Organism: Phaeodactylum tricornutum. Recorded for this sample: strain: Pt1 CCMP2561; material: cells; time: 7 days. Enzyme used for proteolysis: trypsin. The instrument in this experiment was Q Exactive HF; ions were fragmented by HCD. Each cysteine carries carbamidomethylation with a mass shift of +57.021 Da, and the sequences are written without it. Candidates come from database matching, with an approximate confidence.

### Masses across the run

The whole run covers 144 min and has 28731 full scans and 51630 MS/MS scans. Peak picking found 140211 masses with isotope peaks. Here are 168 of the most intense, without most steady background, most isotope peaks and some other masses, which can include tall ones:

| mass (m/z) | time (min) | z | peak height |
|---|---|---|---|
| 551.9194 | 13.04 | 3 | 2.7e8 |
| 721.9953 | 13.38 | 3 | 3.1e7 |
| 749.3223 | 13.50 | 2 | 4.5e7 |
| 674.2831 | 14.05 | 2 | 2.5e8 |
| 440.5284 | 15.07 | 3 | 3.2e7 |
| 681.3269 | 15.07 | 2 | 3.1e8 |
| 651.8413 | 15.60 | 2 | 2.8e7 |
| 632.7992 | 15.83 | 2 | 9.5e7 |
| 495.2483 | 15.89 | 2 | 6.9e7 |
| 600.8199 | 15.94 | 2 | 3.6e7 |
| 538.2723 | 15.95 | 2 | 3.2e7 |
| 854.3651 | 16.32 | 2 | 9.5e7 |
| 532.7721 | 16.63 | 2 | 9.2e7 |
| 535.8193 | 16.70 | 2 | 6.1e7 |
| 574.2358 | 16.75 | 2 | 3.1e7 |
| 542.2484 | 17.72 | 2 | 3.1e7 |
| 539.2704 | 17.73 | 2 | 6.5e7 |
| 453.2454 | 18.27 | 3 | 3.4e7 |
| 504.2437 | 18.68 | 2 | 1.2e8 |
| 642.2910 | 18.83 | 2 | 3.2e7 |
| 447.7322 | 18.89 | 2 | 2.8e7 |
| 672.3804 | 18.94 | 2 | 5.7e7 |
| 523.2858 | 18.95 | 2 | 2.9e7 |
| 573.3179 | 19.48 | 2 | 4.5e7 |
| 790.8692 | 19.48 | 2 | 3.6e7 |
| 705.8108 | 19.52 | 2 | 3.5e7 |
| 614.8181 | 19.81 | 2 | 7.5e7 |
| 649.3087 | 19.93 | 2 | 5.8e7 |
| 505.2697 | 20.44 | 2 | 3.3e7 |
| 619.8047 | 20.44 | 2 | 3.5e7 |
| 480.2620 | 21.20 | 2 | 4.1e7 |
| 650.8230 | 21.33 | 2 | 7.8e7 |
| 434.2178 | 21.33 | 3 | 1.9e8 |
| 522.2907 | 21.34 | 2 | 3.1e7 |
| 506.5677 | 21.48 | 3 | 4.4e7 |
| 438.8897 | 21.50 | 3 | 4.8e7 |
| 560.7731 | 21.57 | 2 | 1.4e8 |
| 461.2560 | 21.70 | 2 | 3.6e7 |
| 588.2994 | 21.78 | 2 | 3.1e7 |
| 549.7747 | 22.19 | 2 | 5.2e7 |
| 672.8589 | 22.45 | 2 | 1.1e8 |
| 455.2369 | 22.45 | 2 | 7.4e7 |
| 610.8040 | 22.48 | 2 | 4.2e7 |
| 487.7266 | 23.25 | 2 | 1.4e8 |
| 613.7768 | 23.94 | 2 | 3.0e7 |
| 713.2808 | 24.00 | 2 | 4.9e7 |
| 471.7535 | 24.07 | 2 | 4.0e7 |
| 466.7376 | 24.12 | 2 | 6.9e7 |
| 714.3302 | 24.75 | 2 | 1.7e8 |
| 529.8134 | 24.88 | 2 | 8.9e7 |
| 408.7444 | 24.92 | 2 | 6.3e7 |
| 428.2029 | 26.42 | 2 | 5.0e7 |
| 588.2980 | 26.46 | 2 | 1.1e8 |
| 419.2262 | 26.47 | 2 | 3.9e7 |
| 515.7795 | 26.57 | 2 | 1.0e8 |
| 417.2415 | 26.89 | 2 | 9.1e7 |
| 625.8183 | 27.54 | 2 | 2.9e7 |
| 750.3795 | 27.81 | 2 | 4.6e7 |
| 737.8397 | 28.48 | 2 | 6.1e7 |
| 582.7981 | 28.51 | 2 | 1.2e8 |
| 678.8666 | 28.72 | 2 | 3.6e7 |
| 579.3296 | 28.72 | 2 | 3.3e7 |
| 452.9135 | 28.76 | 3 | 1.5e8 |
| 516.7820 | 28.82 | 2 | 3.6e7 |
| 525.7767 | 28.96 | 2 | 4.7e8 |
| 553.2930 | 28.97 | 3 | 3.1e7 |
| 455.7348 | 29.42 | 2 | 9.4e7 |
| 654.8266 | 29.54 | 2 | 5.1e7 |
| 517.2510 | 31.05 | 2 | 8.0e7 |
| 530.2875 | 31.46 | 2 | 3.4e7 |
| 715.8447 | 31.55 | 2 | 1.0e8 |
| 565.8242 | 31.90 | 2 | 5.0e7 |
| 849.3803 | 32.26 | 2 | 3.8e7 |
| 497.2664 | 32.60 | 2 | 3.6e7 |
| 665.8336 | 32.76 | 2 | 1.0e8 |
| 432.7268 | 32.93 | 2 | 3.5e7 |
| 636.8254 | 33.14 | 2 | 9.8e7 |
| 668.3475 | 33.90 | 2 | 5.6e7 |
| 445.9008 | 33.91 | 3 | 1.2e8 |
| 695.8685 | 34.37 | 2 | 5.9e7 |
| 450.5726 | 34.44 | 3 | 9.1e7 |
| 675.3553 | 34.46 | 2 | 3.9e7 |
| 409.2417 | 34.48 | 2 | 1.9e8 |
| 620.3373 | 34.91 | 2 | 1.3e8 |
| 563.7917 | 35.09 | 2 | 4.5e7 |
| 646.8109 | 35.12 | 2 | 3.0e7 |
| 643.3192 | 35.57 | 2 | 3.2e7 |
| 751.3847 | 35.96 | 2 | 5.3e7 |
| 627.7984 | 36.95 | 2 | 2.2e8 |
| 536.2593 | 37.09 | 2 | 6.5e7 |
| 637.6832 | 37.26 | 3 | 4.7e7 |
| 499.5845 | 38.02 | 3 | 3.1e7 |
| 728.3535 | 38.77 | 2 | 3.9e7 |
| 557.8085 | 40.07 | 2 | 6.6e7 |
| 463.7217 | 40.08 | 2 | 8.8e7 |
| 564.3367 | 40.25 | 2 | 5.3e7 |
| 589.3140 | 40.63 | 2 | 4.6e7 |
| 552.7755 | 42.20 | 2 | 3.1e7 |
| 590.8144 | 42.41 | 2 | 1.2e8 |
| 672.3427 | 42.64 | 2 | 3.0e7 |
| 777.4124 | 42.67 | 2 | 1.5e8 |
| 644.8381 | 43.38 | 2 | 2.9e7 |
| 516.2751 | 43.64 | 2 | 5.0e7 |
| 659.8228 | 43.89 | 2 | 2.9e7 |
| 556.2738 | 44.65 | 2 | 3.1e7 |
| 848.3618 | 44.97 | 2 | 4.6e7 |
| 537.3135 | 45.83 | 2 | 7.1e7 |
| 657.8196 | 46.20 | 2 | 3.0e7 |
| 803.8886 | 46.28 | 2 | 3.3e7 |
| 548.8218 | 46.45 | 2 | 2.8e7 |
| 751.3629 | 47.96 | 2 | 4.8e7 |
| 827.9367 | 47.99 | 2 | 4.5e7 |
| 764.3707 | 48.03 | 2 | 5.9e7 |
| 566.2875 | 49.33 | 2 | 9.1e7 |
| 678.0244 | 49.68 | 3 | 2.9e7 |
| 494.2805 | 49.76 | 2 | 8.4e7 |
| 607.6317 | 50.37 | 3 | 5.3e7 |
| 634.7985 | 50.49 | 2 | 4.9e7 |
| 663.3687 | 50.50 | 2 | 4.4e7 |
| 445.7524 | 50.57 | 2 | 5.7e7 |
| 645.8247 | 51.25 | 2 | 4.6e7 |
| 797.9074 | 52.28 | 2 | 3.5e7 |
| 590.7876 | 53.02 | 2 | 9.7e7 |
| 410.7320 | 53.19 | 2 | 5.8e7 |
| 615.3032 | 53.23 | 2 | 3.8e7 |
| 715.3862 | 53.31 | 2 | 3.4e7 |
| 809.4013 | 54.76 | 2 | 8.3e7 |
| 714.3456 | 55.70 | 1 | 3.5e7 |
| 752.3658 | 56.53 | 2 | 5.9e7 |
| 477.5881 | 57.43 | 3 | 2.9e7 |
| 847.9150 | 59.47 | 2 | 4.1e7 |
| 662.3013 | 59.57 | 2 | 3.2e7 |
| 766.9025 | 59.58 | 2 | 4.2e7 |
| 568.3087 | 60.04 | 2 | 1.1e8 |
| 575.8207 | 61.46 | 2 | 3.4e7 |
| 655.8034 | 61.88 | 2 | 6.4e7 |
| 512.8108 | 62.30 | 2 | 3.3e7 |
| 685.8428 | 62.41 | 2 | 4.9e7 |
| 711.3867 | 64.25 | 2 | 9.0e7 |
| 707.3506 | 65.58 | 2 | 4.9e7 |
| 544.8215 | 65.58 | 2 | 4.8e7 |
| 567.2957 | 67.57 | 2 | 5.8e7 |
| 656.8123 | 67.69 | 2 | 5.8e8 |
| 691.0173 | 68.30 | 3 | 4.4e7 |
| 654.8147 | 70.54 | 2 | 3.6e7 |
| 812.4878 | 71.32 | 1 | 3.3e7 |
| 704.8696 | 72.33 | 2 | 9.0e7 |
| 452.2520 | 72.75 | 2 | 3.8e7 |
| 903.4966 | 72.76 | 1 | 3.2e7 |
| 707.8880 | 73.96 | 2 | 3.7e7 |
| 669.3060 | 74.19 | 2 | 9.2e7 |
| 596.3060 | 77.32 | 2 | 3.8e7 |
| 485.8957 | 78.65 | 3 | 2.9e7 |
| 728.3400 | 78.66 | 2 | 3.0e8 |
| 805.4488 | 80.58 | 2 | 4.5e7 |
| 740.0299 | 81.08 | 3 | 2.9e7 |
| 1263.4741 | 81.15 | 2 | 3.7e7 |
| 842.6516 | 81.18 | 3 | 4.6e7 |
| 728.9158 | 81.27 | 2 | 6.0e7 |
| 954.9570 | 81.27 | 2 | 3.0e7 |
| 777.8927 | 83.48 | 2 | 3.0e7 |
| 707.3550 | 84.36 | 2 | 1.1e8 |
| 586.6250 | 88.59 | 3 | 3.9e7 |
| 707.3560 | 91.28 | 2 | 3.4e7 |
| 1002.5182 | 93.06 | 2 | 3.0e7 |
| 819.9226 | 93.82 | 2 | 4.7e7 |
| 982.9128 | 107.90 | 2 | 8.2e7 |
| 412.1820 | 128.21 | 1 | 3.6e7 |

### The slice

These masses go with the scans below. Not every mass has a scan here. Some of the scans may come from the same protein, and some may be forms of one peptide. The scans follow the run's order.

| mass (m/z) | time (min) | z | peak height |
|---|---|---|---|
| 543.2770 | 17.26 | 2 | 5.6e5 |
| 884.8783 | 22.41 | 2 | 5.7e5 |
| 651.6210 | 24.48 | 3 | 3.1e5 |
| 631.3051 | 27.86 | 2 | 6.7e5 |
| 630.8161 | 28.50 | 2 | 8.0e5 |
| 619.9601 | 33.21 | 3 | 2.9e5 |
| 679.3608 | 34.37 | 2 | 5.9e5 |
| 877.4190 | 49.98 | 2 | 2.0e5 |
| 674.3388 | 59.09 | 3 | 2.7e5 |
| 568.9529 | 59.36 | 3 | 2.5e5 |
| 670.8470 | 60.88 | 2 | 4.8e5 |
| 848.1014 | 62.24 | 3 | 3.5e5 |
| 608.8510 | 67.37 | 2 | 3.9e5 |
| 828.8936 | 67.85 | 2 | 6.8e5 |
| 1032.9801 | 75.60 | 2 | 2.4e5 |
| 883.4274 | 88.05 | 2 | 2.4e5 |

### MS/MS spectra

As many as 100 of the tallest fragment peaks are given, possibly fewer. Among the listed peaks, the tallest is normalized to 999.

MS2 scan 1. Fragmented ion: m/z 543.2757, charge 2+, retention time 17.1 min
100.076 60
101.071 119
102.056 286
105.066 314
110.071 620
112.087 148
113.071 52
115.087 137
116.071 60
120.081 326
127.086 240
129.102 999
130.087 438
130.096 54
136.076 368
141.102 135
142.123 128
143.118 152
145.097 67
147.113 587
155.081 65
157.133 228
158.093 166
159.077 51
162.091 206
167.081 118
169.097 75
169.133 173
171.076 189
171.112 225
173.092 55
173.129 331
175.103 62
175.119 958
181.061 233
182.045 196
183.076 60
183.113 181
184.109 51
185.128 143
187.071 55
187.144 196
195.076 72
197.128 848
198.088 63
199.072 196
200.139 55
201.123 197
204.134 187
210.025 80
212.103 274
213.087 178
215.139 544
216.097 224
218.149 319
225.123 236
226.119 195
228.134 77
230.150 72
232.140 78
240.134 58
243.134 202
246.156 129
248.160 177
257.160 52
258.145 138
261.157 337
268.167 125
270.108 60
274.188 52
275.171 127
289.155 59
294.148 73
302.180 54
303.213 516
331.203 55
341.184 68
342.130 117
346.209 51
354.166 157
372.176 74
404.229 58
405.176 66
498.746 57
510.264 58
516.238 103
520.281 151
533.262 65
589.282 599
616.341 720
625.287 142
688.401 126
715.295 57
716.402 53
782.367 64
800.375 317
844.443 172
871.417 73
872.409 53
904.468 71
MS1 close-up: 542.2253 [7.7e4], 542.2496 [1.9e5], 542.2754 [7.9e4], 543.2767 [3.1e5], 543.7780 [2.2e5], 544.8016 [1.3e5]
Peptide: ITAPNPEDTK - 99%
Fragment matches: [(147.11, "y1"), (248.16, "y2"), (589.28, "y5"), (800.38, "y7"), (871.42, "y8"), (215.14, "b2"), (129.10, "y1-H2O"), (130.09, "y1-NH3"), (230.15, "y2-H2O"), (782.37, "y7-H2O"), (197.13, "b2-H2O"), (268.17, "b3-H2O"), (187.14, "a2"), (342.13, "int PED"), (102.06, "immonium E")]

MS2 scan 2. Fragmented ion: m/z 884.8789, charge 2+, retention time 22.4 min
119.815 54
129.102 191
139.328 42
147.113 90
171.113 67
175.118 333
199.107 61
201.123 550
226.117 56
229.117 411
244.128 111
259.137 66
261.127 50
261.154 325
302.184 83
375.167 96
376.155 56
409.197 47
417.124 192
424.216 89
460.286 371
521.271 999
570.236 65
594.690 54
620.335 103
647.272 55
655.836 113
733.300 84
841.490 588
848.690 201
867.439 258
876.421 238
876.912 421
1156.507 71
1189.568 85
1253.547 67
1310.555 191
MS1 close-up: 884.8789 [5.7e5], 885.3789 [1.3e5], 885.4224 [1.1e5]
Peptide: VEGDDPTGACM[Oxidation]VPYNK - 99%
Fragment matches: [(147.11, "y1"), (261.15, "y2"), (424.22, "y3"), (521.27, "y4"), (620.34, "y5"), (1156.51, "y10"), (1253.55, "y11"), (229.12, "b2"), (129.10, "y1-H2O"), (244.13, "y2-NH3"), (570.24, "y10-NH3++"), (1189.57, "y11-CH4SO"), (733.30, "y13-H2O++"), (201.12, "a2"), (171.11, "int PT-CO"), (199.11, "int PT"), (375.17, "int PYN"), (417.12, "int EGDD")]

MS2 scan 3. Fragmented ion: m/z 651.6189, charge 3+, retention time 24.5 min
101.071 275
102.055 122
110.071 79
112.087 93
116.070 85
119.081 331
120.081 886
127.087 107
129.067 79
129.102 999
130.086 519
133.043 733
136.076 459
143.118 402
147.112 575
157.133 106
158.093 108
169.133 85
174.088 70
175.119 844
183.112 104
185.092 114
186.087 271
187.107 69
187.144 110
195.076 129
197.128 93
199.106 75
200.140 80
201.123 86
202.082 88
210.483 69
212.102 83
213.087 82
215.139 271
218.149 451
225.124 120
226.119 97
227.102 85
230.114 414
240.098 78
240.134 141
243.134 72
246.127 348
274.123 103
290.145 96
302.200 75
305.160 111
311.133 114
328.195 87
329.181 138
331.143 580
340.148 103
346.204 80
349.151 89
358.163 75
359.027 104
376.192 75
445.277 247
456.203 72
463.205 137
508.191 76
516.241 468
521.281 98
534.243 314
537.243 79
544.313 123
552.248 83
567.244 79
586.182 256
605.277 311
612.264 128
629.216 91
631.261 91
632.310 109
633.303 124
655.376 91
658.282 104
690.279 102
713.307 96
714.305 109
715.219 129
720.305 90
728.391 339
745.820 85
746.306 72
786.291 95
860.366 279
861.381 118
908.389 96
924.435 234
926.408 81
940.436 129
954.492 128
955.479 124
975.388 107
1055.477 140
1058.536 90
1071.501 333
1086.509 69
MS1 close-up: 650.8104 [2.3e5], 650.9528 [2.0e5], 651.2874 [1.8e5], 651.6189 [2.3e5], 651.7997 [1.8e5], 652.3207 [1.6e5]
Peptide: GLCLQPDKDGM[Oxidation]DAAGCAR at M+2 - 75%; alternatively GLCLQ[Deamidated]PDKDGM[Oxidation]DAAGCAR at M+1 - 10%
Fragment matches, assuming the first: [(175.12, "y1"), (463.21, "y4"), (534.24, "y5"), (605.28, "y6"), (720.31, "y7"), (690.28, "y13++"), (331.14, "b3"), (158.09, "y1-NH3"), (860.37, "y9-CH4SO"), (975.39, "y10-CH4SO"), (658.28, "y13-CH4SO++"), (143.12, "a2"), (101.07, "immonium Q"), (112.09, "immonium R-NH3"), (133.04, "immonium C(cam)")]

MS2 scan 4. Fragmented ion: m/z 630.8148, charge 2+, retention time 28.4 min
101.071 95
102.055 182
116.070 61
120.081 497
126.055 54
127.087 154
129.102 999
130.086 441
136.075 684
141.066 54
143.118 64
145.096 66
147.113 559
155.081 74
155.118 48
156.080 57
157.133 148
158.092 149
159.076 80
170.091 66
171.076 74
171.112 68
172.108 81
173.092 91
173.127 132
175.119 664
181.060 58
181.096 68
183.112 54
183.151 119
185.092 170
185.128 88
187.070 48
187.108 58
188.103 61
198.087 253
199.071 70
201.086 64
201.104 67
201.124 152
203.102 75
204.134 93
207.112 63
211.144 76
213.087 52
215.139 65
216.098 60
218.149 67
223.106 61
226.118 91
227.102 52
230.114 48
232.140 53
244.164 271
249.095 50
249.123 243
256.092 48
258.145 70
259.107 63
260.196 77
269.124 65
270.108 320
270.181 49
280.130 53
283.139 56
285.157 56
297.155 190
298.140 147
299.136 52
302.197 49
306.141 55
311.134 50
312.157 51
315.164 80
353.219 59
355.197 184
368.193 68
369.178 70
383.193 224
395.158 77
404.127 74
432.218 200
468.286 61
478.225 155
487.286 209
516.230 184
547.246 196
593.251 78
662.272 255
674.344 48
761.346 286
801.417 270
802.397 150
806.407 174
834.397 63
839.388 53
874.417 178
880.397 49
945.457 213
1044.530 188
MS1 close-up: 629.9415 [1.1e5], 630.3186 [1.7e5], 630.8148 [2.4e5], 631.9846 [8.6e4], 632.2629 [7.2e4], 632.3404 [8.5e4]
Peptide: QSVALVDDAADR at M+1 - 99%
Fragment matches: [(175.12, "y1"), (432.22, "y4"), (547.25, "y5"), (662.27, "y6"), (761.35, "y7"), (874.42, "y8"), (945.46, "y9"), (1044.53, "y10"), (216.10, "b2"), (315.16, "b3"), (158.09, "y1-NH3"), (198.09, "b2-H2O"), (199.07, "b2-NH3"), (297.16, "b3-H2O"), (298.14, "b3-NH3"), (368.19, "b4-H2O"), (369.18, "b4-NH3"), (101.07, "a1"), (188.10, "a2"), (258.15, "int SVA")]

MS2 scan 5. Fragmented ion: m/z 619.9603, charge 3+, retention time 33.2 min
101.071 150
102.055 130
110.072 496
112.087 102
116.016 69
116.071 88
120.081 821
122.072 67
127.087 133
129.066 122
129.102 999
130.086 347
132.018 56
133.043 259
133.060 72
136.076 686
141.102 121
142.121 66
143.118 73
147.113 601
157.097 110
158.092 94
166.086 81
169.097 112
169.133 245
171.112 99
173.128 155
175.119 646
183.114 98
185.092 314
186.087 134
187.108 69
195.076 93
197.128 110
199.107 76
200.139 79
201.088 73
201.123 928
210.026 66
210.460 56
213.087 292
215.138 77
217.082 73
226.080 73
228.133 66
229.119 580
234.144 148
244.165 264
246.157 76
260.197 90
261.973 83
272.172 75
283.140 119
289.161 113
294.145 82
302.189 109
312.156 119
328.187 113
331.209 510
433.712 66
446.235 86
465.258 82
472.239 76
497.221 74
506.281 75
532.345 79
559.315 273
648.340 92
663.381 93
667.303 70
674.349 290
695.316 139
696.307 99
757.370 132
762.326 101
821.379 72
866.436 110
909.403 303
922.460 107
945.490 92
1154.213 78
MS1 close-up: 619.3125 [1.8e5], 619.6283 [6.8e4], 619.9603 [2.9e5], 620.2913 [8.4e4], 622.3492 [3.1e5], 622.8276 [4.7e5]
Peptide: TPLHQAVCEM[Oxidation]DLDGVR at M+1 - 99%
Fragment matches: [(175.12, "y1"), (331.21, "y3"), (446.24, "y4"), (559.32, "y5"), (674.35, "y6"), (821.38, "y7"), (199.11, "b2"), (289.16, "b5++"), (648.34, "b6"), (158.09, "y1-NH3"), (696.31, "y12-NH3++"), (171.11, "a2"), (101.07, "immonium Q"), (102.06, "immonium E"), (110.07, "immonium H"), (112.09, "immonium R-NH3"), (133.04, "immonium C(cam)")]

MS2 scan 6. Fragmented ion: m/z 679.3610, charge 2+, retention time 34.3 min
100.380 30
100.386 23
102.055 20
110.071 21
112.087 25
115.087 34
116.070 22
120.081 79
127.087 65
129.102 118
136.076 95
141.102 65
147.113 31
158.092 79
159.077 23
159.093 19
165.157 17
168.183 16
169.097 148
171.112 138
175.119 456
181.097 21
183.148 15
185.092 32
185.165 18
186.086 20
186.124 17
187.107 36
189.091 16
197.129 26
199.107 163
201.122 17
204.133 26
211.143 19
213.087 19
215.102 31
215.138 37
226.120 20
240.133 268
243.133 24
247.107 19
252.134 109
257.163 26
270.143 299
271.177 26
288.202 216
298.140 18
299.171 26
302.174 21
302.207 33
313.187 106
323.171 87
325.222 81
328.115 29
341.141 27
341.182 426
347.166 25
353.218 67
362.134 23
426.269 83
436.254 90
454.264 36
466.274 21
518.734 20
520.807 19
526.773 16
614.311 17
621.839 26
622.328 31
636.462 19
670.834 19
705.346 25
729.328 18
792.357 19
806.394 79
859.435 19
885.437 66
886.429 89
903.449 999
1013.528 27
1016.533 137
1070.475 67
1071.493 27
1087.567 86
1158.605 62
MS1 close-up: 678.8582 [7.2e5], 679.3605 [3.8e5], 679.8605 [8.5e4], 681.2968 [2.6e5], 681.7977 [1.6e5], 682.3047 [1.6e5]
Peptide: TPAALPTGSSALDR at M+1 - 98%
Fragment matches: [(175.12, "y1"), (705.35, "y7"), (806.39, "y8"), (903.45, "y9"), (1016.53, "y10"), (1087.57, "y11"), (1158.61, "y12"), (199.11, "b2"), (270.14, "b3"), (341.18, "b4"), (454.26, "b5"), (158.09, "y1-NH3"), (885.44, "y9-H2O"), (886.43, "y9-NH3"), (181.10, "b2-H2O"), (252.13, "b3-H2O"), (323.17, "b4-H2O"), (436.25, "b5-H2O"), (171.11, "a2"), (313.19, "a4"), (426.27, "a5"), (141.10, "int PA-CO"), (159.08, "int TG"), (169.10, "int PA"), (183.15, "int LP-CO"), (211.14, "int LP"), (240.13, "int PAA"), (353.22, "int PAAL"), (112.09, "immonium R-NH3")]

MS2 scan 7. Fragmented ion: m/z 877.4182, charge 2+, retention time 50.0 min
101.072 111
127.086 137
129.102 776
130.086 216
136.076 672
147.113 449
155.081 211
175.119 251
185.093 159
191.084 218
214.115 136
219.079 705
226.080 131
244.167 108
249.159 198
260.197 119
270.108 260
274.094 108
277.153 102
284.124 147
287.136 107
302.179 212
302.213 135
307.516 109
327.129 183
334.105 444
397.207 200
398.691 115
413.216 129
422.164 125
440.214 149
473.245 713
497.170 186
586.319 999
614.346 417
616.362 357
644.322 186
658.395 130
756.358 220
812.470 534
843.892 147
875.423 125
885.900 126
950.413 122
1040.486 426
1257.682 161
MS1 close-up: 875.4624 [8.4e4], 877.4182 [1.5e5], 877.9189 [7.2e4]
Peptide: M[Oxidation]ADYLDDSKIPDNLK - 90%
Fragment matches: [(147.11, "y1"), (260.20, "y2"), (586.32, "y5"), (219.08, "b2"), (334.11, "b3"), (497.17, "b4"), (129.10, "y1-H2O"), (130.09, "y1-NH3"), (155.08, "b2-CH4SO"), (270.11, "b3-CH4SO"), (191.08, "a2"), (327.13, "int PDN"), (440.21, "int IPDN"), (136.08, "immonium Y")]

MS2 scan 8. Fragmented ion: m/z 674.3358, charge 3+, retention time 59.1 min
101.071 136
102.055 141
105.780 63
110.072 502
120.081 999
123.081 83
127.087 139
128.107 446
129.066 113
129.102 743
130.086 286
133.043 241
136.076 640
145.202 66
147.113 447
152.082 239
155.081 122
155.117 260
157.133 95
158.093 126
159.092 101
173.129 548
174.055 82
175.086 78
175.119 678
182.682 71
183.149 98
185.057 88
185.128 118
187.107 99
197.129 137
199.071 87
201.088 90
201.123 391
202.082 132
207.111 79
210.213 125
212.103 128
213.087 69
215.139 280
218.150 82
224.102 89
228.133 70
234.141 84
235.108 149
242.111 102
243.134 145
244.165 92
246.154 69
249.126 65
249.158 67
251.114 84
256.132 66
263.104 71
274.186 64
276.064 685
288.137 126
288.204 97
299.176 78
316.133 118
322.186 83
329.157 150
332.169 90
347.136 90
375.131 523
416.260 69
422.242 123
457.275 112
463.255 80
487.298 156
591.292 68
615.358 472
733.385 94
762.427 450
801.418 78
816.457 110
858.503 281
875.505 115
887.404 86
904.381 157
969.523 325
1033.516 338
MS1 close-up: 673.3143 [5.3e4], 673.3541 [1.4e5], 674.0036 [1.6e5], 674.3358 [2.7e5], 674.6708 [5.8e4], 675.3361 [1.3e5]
Peptide: KLDSDESEPGSLFQAQLR at M+1 - 90%
Fragment matches: [(175.12, "y1"), (288.20, "y2"), (416.26, "y3"), (487.30, "y4"), (615.36, "y5"), (762.43, "y6"), (875.51, "y7"), (904.38, "b8"), (158.09, "y1-NH3"), (101.07, "immonium Q"), (102.06, "immonium E"), (120.08, "immonium F")]

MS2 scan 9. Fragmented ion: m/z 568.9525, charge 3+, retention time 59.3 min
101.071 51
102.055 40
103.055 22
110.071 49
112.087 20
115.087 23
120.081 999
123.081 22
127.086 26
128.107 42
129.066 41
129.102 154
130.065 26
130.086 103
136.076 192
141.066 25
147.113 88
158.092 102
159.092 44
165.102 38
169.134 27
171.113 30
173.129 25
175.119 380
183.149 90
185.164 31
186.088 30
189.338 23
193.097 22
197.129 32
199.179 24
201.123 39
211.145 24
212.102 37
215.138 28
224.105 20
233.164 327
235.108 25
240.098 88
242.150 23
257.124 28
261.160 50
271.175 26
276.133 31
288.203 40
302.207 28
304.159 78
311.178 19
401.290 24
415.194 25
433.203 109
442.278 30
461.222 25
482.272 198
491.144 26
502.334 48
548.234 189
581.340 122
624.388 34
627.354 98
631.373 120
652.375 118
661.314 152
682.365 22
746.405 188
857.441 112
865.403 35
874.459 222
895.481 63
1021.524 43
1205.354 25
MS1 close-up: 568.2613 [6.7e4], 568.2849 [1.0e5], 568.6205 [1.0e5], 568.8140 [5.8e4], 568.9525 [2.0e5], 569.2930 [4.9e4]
Peptide: RPLDVAADGFLDEER at M+2 - 99%
Fragment matches: [(175.12, "y1"), (304.16, "y2"), (433.20, "y3"), (548.23, "y4"), (661.31, "y5"), (865.40, "y7"), (482.27, "b4"), (581.34, "b5"), (652.38, "b6"), (158.09, "y1-NH3"), (415.19, "y3-H2O"), (171.11, "int VA"), (183.15, "int PL-CO"), (211.15, "int PL"), (233.16, "int FL-CO"), (242.15, "int VAA"), (261.16, "int FL"), (102.06, "immonium E"), (112.09, "immonium R-NH3"), (120.08, "immonium F")]

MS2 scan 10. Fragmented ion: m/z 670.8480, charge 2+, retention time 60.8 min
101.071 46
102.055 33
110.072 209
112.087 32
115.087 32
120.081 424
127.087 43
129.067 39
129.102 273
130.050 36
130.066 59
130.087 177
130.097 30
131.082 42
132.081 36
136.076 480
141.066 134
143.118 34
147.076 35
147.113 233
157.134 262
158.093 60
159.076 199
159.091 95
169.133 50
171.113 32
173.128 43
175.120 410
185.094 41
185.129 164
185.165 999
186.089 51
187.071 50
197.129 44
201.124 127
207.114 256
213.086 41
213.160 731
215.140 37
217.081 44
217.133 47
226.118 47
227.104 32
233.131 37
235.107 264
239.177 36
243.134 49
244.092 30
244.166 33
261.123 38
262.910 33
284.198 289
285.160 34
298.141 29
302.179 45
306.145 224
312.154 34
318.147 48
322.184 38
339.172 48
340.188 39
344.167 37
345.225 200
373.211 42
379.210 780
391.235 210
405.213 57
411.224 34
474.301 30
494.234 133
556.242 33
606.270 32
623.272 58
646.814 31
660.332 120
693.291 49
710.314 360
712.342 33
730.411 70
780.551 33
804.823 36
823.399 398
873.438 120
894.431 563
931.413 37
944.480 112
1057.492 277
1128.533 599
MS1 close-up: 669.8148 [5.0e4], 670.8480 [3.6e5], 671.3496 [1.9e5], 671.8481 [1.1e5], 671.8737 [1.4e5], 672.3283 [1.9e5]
Peptide: VIAYAISEDGFR - 99%
Fragment matches: [(175.12, "y1"), (322.18, "y2"), (379.21, "y3"), (494.23, "y4"), (623.27, "y5"), (710.31, "y6"), (823.40, "y7"), (894.43, "y8"), (1057.49, "y9"), (1128.53, "y10"), (213.16, "b2"), (284.20, "b3"), (158.09, "y1-NH3"), (693.29, "y6-NH3"), (944.48, "b9-H2O"), (185.17, "a2"), (157.13, "int IA-CO"), (173.13, "int IS-CO"), (185.13, "int IA"), (201.12, "int IS"), (207.11, "int AY-CO"), (217.08, "int SE"), (235.11, "int AY"), (306.15, "int AYA"), (102.06, "immonium E"), (112.09, "immonium R-NH3"), (120.08, "immonium F"), (136.08, "immonium Y")]

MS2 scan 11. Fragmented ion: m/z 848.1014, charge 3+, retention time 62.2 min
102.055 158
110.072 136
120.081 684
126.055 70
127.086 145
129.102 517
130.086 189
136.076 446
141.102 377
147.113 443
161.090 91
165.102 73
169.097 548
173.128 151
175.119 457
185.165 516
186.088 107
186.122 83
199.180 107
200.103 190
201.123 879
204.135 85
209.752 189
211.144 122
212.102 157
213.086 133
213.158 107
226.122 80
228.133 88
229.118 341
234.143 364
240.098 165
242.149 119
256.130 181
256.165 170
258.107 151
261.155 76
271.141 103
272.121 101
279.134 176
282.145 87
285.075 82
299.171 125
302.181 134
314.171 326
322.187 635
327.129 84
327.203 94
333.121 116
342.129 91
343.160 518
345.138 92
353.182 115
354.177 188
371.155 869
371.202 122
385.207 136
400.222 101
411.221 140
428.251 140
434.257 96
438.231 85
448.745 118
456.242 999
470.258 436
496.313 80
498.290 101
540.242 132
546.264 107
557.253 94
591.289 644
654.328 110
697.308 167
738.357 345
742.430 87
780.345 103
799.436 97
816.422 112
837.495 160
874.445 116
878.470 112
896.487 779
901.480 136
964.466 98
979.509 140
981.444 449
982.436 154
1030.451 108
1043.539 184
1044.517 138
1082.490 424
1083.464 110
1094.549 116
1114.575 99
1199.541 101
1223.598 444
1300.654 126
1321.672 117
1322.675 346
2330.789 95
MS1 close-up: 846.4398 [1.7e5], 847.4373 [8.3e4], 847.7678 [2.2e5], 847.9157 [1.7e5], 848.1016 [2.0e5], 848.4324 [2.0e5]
Peptide: VLPASDPTGATETSGIFPHEVTVSK at M+2 - 90%
Fragment matches: [(147.11, "y1"), (234.14, "y2"), (434.26, "y4"), (799.44, "y7"), (400.22, "y7++"), (896.49, "y8"), (448.75, "y8++"), (1043.54, "y9"), (816.42, "y15++"), (979.51, "y19++"), (213.16, "b2"), (129.10, "y1-H2O"), (130.09, "y1-NH3"), (878.47, "y8-H2O"), (185.17, "a2"), (102.06, "immonium E"), (110.07, "immonium H"), (120.08, "immonium F")]

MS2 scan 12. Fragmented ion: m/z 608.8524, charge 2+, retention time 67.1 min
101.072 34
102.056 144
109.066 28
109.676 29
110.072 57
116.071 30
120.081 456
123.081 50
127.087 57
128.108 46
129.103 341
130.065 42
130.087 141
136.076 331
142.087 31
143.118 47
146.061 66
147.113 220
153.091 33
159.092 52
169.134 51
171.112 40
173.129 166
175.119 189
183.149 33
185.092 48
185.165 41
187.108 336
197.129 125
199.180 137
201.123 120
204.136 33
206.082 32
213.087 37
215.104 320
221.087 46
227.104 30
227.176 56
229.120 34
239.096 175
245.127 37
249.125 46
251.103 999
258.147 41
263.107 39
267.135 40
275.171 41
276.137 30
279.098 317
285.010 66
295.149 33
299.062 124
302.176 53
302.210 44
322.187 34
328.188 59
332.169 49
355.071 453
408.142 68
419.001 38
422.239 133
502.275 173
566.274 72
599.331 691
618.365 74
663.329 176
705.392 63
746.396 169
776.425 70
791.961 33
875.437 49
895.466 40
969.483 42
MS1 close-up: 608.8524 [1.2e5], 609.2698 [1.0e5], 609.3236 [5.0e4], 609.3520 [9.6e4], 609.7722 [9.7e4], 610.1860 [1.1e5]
Peptide: DVILASPVFQK - 99%
Fragment matches: [(147.11, "y1"), (275.17, "y2"), (422.24, "y3"), (618.37, "y5"), (705.39, "y6"), (776.43, "y7"), (215.10, "b2"), (328.19, "b3"), (599.33, "b6"), (129.10, "y1-H2O"), (130.09, "y1-NH3"), (258.15, "y2-NH3"), (187.11, "a2"), (101.07, "immonium Q"), (120.08, "immonium F")]

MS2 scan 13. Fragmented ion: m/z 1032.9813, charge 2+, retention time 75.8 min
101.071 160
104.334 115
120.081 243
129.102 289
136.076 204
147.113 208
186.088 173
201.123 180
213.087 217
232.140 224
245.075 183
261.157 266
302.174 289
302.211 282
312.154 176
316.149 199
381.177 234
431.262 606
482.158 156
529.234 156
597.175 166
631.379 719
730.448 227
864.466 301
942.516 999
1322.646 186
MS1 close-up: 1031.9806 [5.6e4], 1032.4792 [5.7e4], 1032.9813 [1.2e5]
Peptide: DEQGNFSEDVPDVSLGLNK at M+2 - 75%; alternatively DEQGN[Deamidated]FSEDVPDVSLGLNK at M+1 - 10%
Fragment matches, assuming the first: [(147.11, "y1"), (261.16, "y2"), (431.26, "y4"), (631.38, "y6"), (730.45, "y7"), (245.08, "b2"), (129.10, "y1-H2O"), (186.09, "int QG"), (201.12, "int SL"), (213.09, "int PD"), (312.15, "int DVP"), (101.07, "immonium Q"), (120.08, "immonium F")]

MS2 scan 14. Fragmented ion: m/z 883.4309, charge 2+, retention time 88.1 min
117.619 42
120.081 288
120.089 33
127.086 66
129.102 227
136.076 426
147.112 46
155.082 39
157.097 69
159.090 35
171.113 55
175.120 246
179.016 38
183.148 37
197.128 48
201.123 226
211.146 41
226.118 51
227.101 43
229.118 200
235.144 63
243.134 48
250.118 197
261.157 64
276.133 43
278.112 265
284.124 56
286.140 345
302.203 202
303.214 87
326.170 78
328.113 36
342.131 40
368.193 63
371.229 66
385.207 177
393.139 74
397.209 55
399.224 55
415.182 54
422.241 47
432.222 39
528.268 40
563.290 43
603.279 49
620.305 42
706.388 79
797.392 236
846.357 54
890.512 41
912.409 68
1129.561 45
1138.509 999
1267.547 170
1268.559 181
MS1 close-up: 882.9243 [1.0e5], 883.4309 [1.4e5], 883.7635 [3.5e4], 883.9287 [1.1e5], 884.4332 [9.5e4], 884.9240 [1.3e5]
Peptide: VGLDLEPEDYAWTTR at M+1 - 99%
Fragment matches: [(175.12, "y1"), (563.29, "y4"), (797.39, "y6"), (912.41, "y7"), (1138.51, "y9"), (1267.55, "y10"), (157.10, "b2"), (385.21, "b4"), (706.39, "b7-H2O"), (129.10, "a2"), (171.11, "int GL"), (201.12, "int LD-CO"), (227.10, "int EP"), (229.12, "int LD"), (243.13, "int LE"), (286.14, "int GLD"), (399.22, "int GLDL"), (136.08, "immonium Y"), (159.09, "immonium W"), (1268.56, "y10 isotope")]

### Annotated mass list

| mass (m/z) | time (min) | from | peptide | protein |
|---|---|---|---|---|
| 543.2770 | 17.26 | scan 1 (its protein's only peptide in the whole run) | ITAPNPEDTK | histone deacetylase (B7FXN5) (rests on one peptide) |
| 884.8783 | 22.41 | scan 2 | VEGDDPTGACM[Oxidation]VPYNK | Uncharacterized protein (A0A8J9SH78) |
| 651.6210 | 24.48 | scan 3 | GLCLQPDKDGM[Oxidation]DAAGCAR at M+2 (uncertain) | Uncharacterized protein (A0A8J9SH78) |
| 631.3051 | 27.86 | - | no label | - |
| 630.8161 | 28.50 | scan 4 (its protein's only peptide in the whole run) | QSVALVDDAADR at M+1 | Uncharacterized protein (B7G5I9) (rests on one peptide) |
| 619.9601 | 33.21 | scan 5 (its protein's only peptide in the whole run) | TPLHQAVCEM[Oxidation]DLDGVR at M+1 | histone deacetylase (B7FXN5) (rests on one peptide) |
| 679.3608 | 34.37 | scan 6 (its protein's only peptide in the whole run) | TPAALPTGSSALDR at M+1 | histone deacetylase (B7FXN5) (rests on one peptide) |
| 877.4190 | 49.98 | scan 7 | M[Oxidation]ADYLDDSKIPDNLK | Uncharacterized protein (A0A8J9SH78) |
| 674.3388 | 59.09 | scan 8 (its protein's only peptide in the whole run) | KLDSDESEPGSLFQAQLR at M+1 | Uncharacterized protein (B7G5I9) (rests on one peptide) |
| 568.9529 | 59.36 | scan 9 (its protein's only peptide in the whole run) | RPLDVAADGFLDEER at M+2 | histone deacetylase (B7FXN5) (rests on one peptide) |
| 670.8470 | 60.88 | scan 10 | VIAYAISEDGFR | Uncharacterized protein (A0A8J9SH78) |
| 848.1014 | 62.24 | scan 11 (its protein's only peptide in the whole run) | VLPASDPTGATETSGIFPHEVTVSK at M+2 | histone deacetylase (B7FXN5) (rests on one peptide) |
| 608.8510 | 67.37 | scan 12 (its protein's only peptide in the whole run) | DVILASPVFQK | Uncharacterized protein (B7G5I9) (rests on one peptide) |
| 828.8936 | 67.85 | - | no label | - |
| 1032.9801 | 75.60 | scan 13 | DEQGNFSEDVPDVSLGLNK at M+2 (uncertain) | Uncharacterized protein (A0A8J9SH78) |
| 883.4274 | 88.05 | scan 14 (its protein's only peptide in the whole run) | VGLDLEPEDYAWTTR at M+1 | histone deacetylase (B7FXN5) (rests on one peptide) |

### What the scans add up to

- Scans 1, 5, 6, 9, 11 and 14: 6 peptides of histone deacetylase (PHATRDRAFT_45431, B7FXN5). These scans cover residues 293-302, 462-477, 611-625, 705-729, 1081-1095 and 1120-1133 of its 1158 residues.
- Scans 2, 3, 7, 10 and 13: 5 peptides of Uncharacterized protein (PTTT1_LOCUS45619, A0A8J9SH78). These scans cover residues 124-142, 188-202, 227-242, 295-306 and 311-328 of its 405 residues.
- Scans 4, 8 and 12: 3 peptides of Uncharacterized protein (PHATRDRAFT_47966, B7G5I9). These scans cover residues 102-112 and 295-324 of its 391 residues.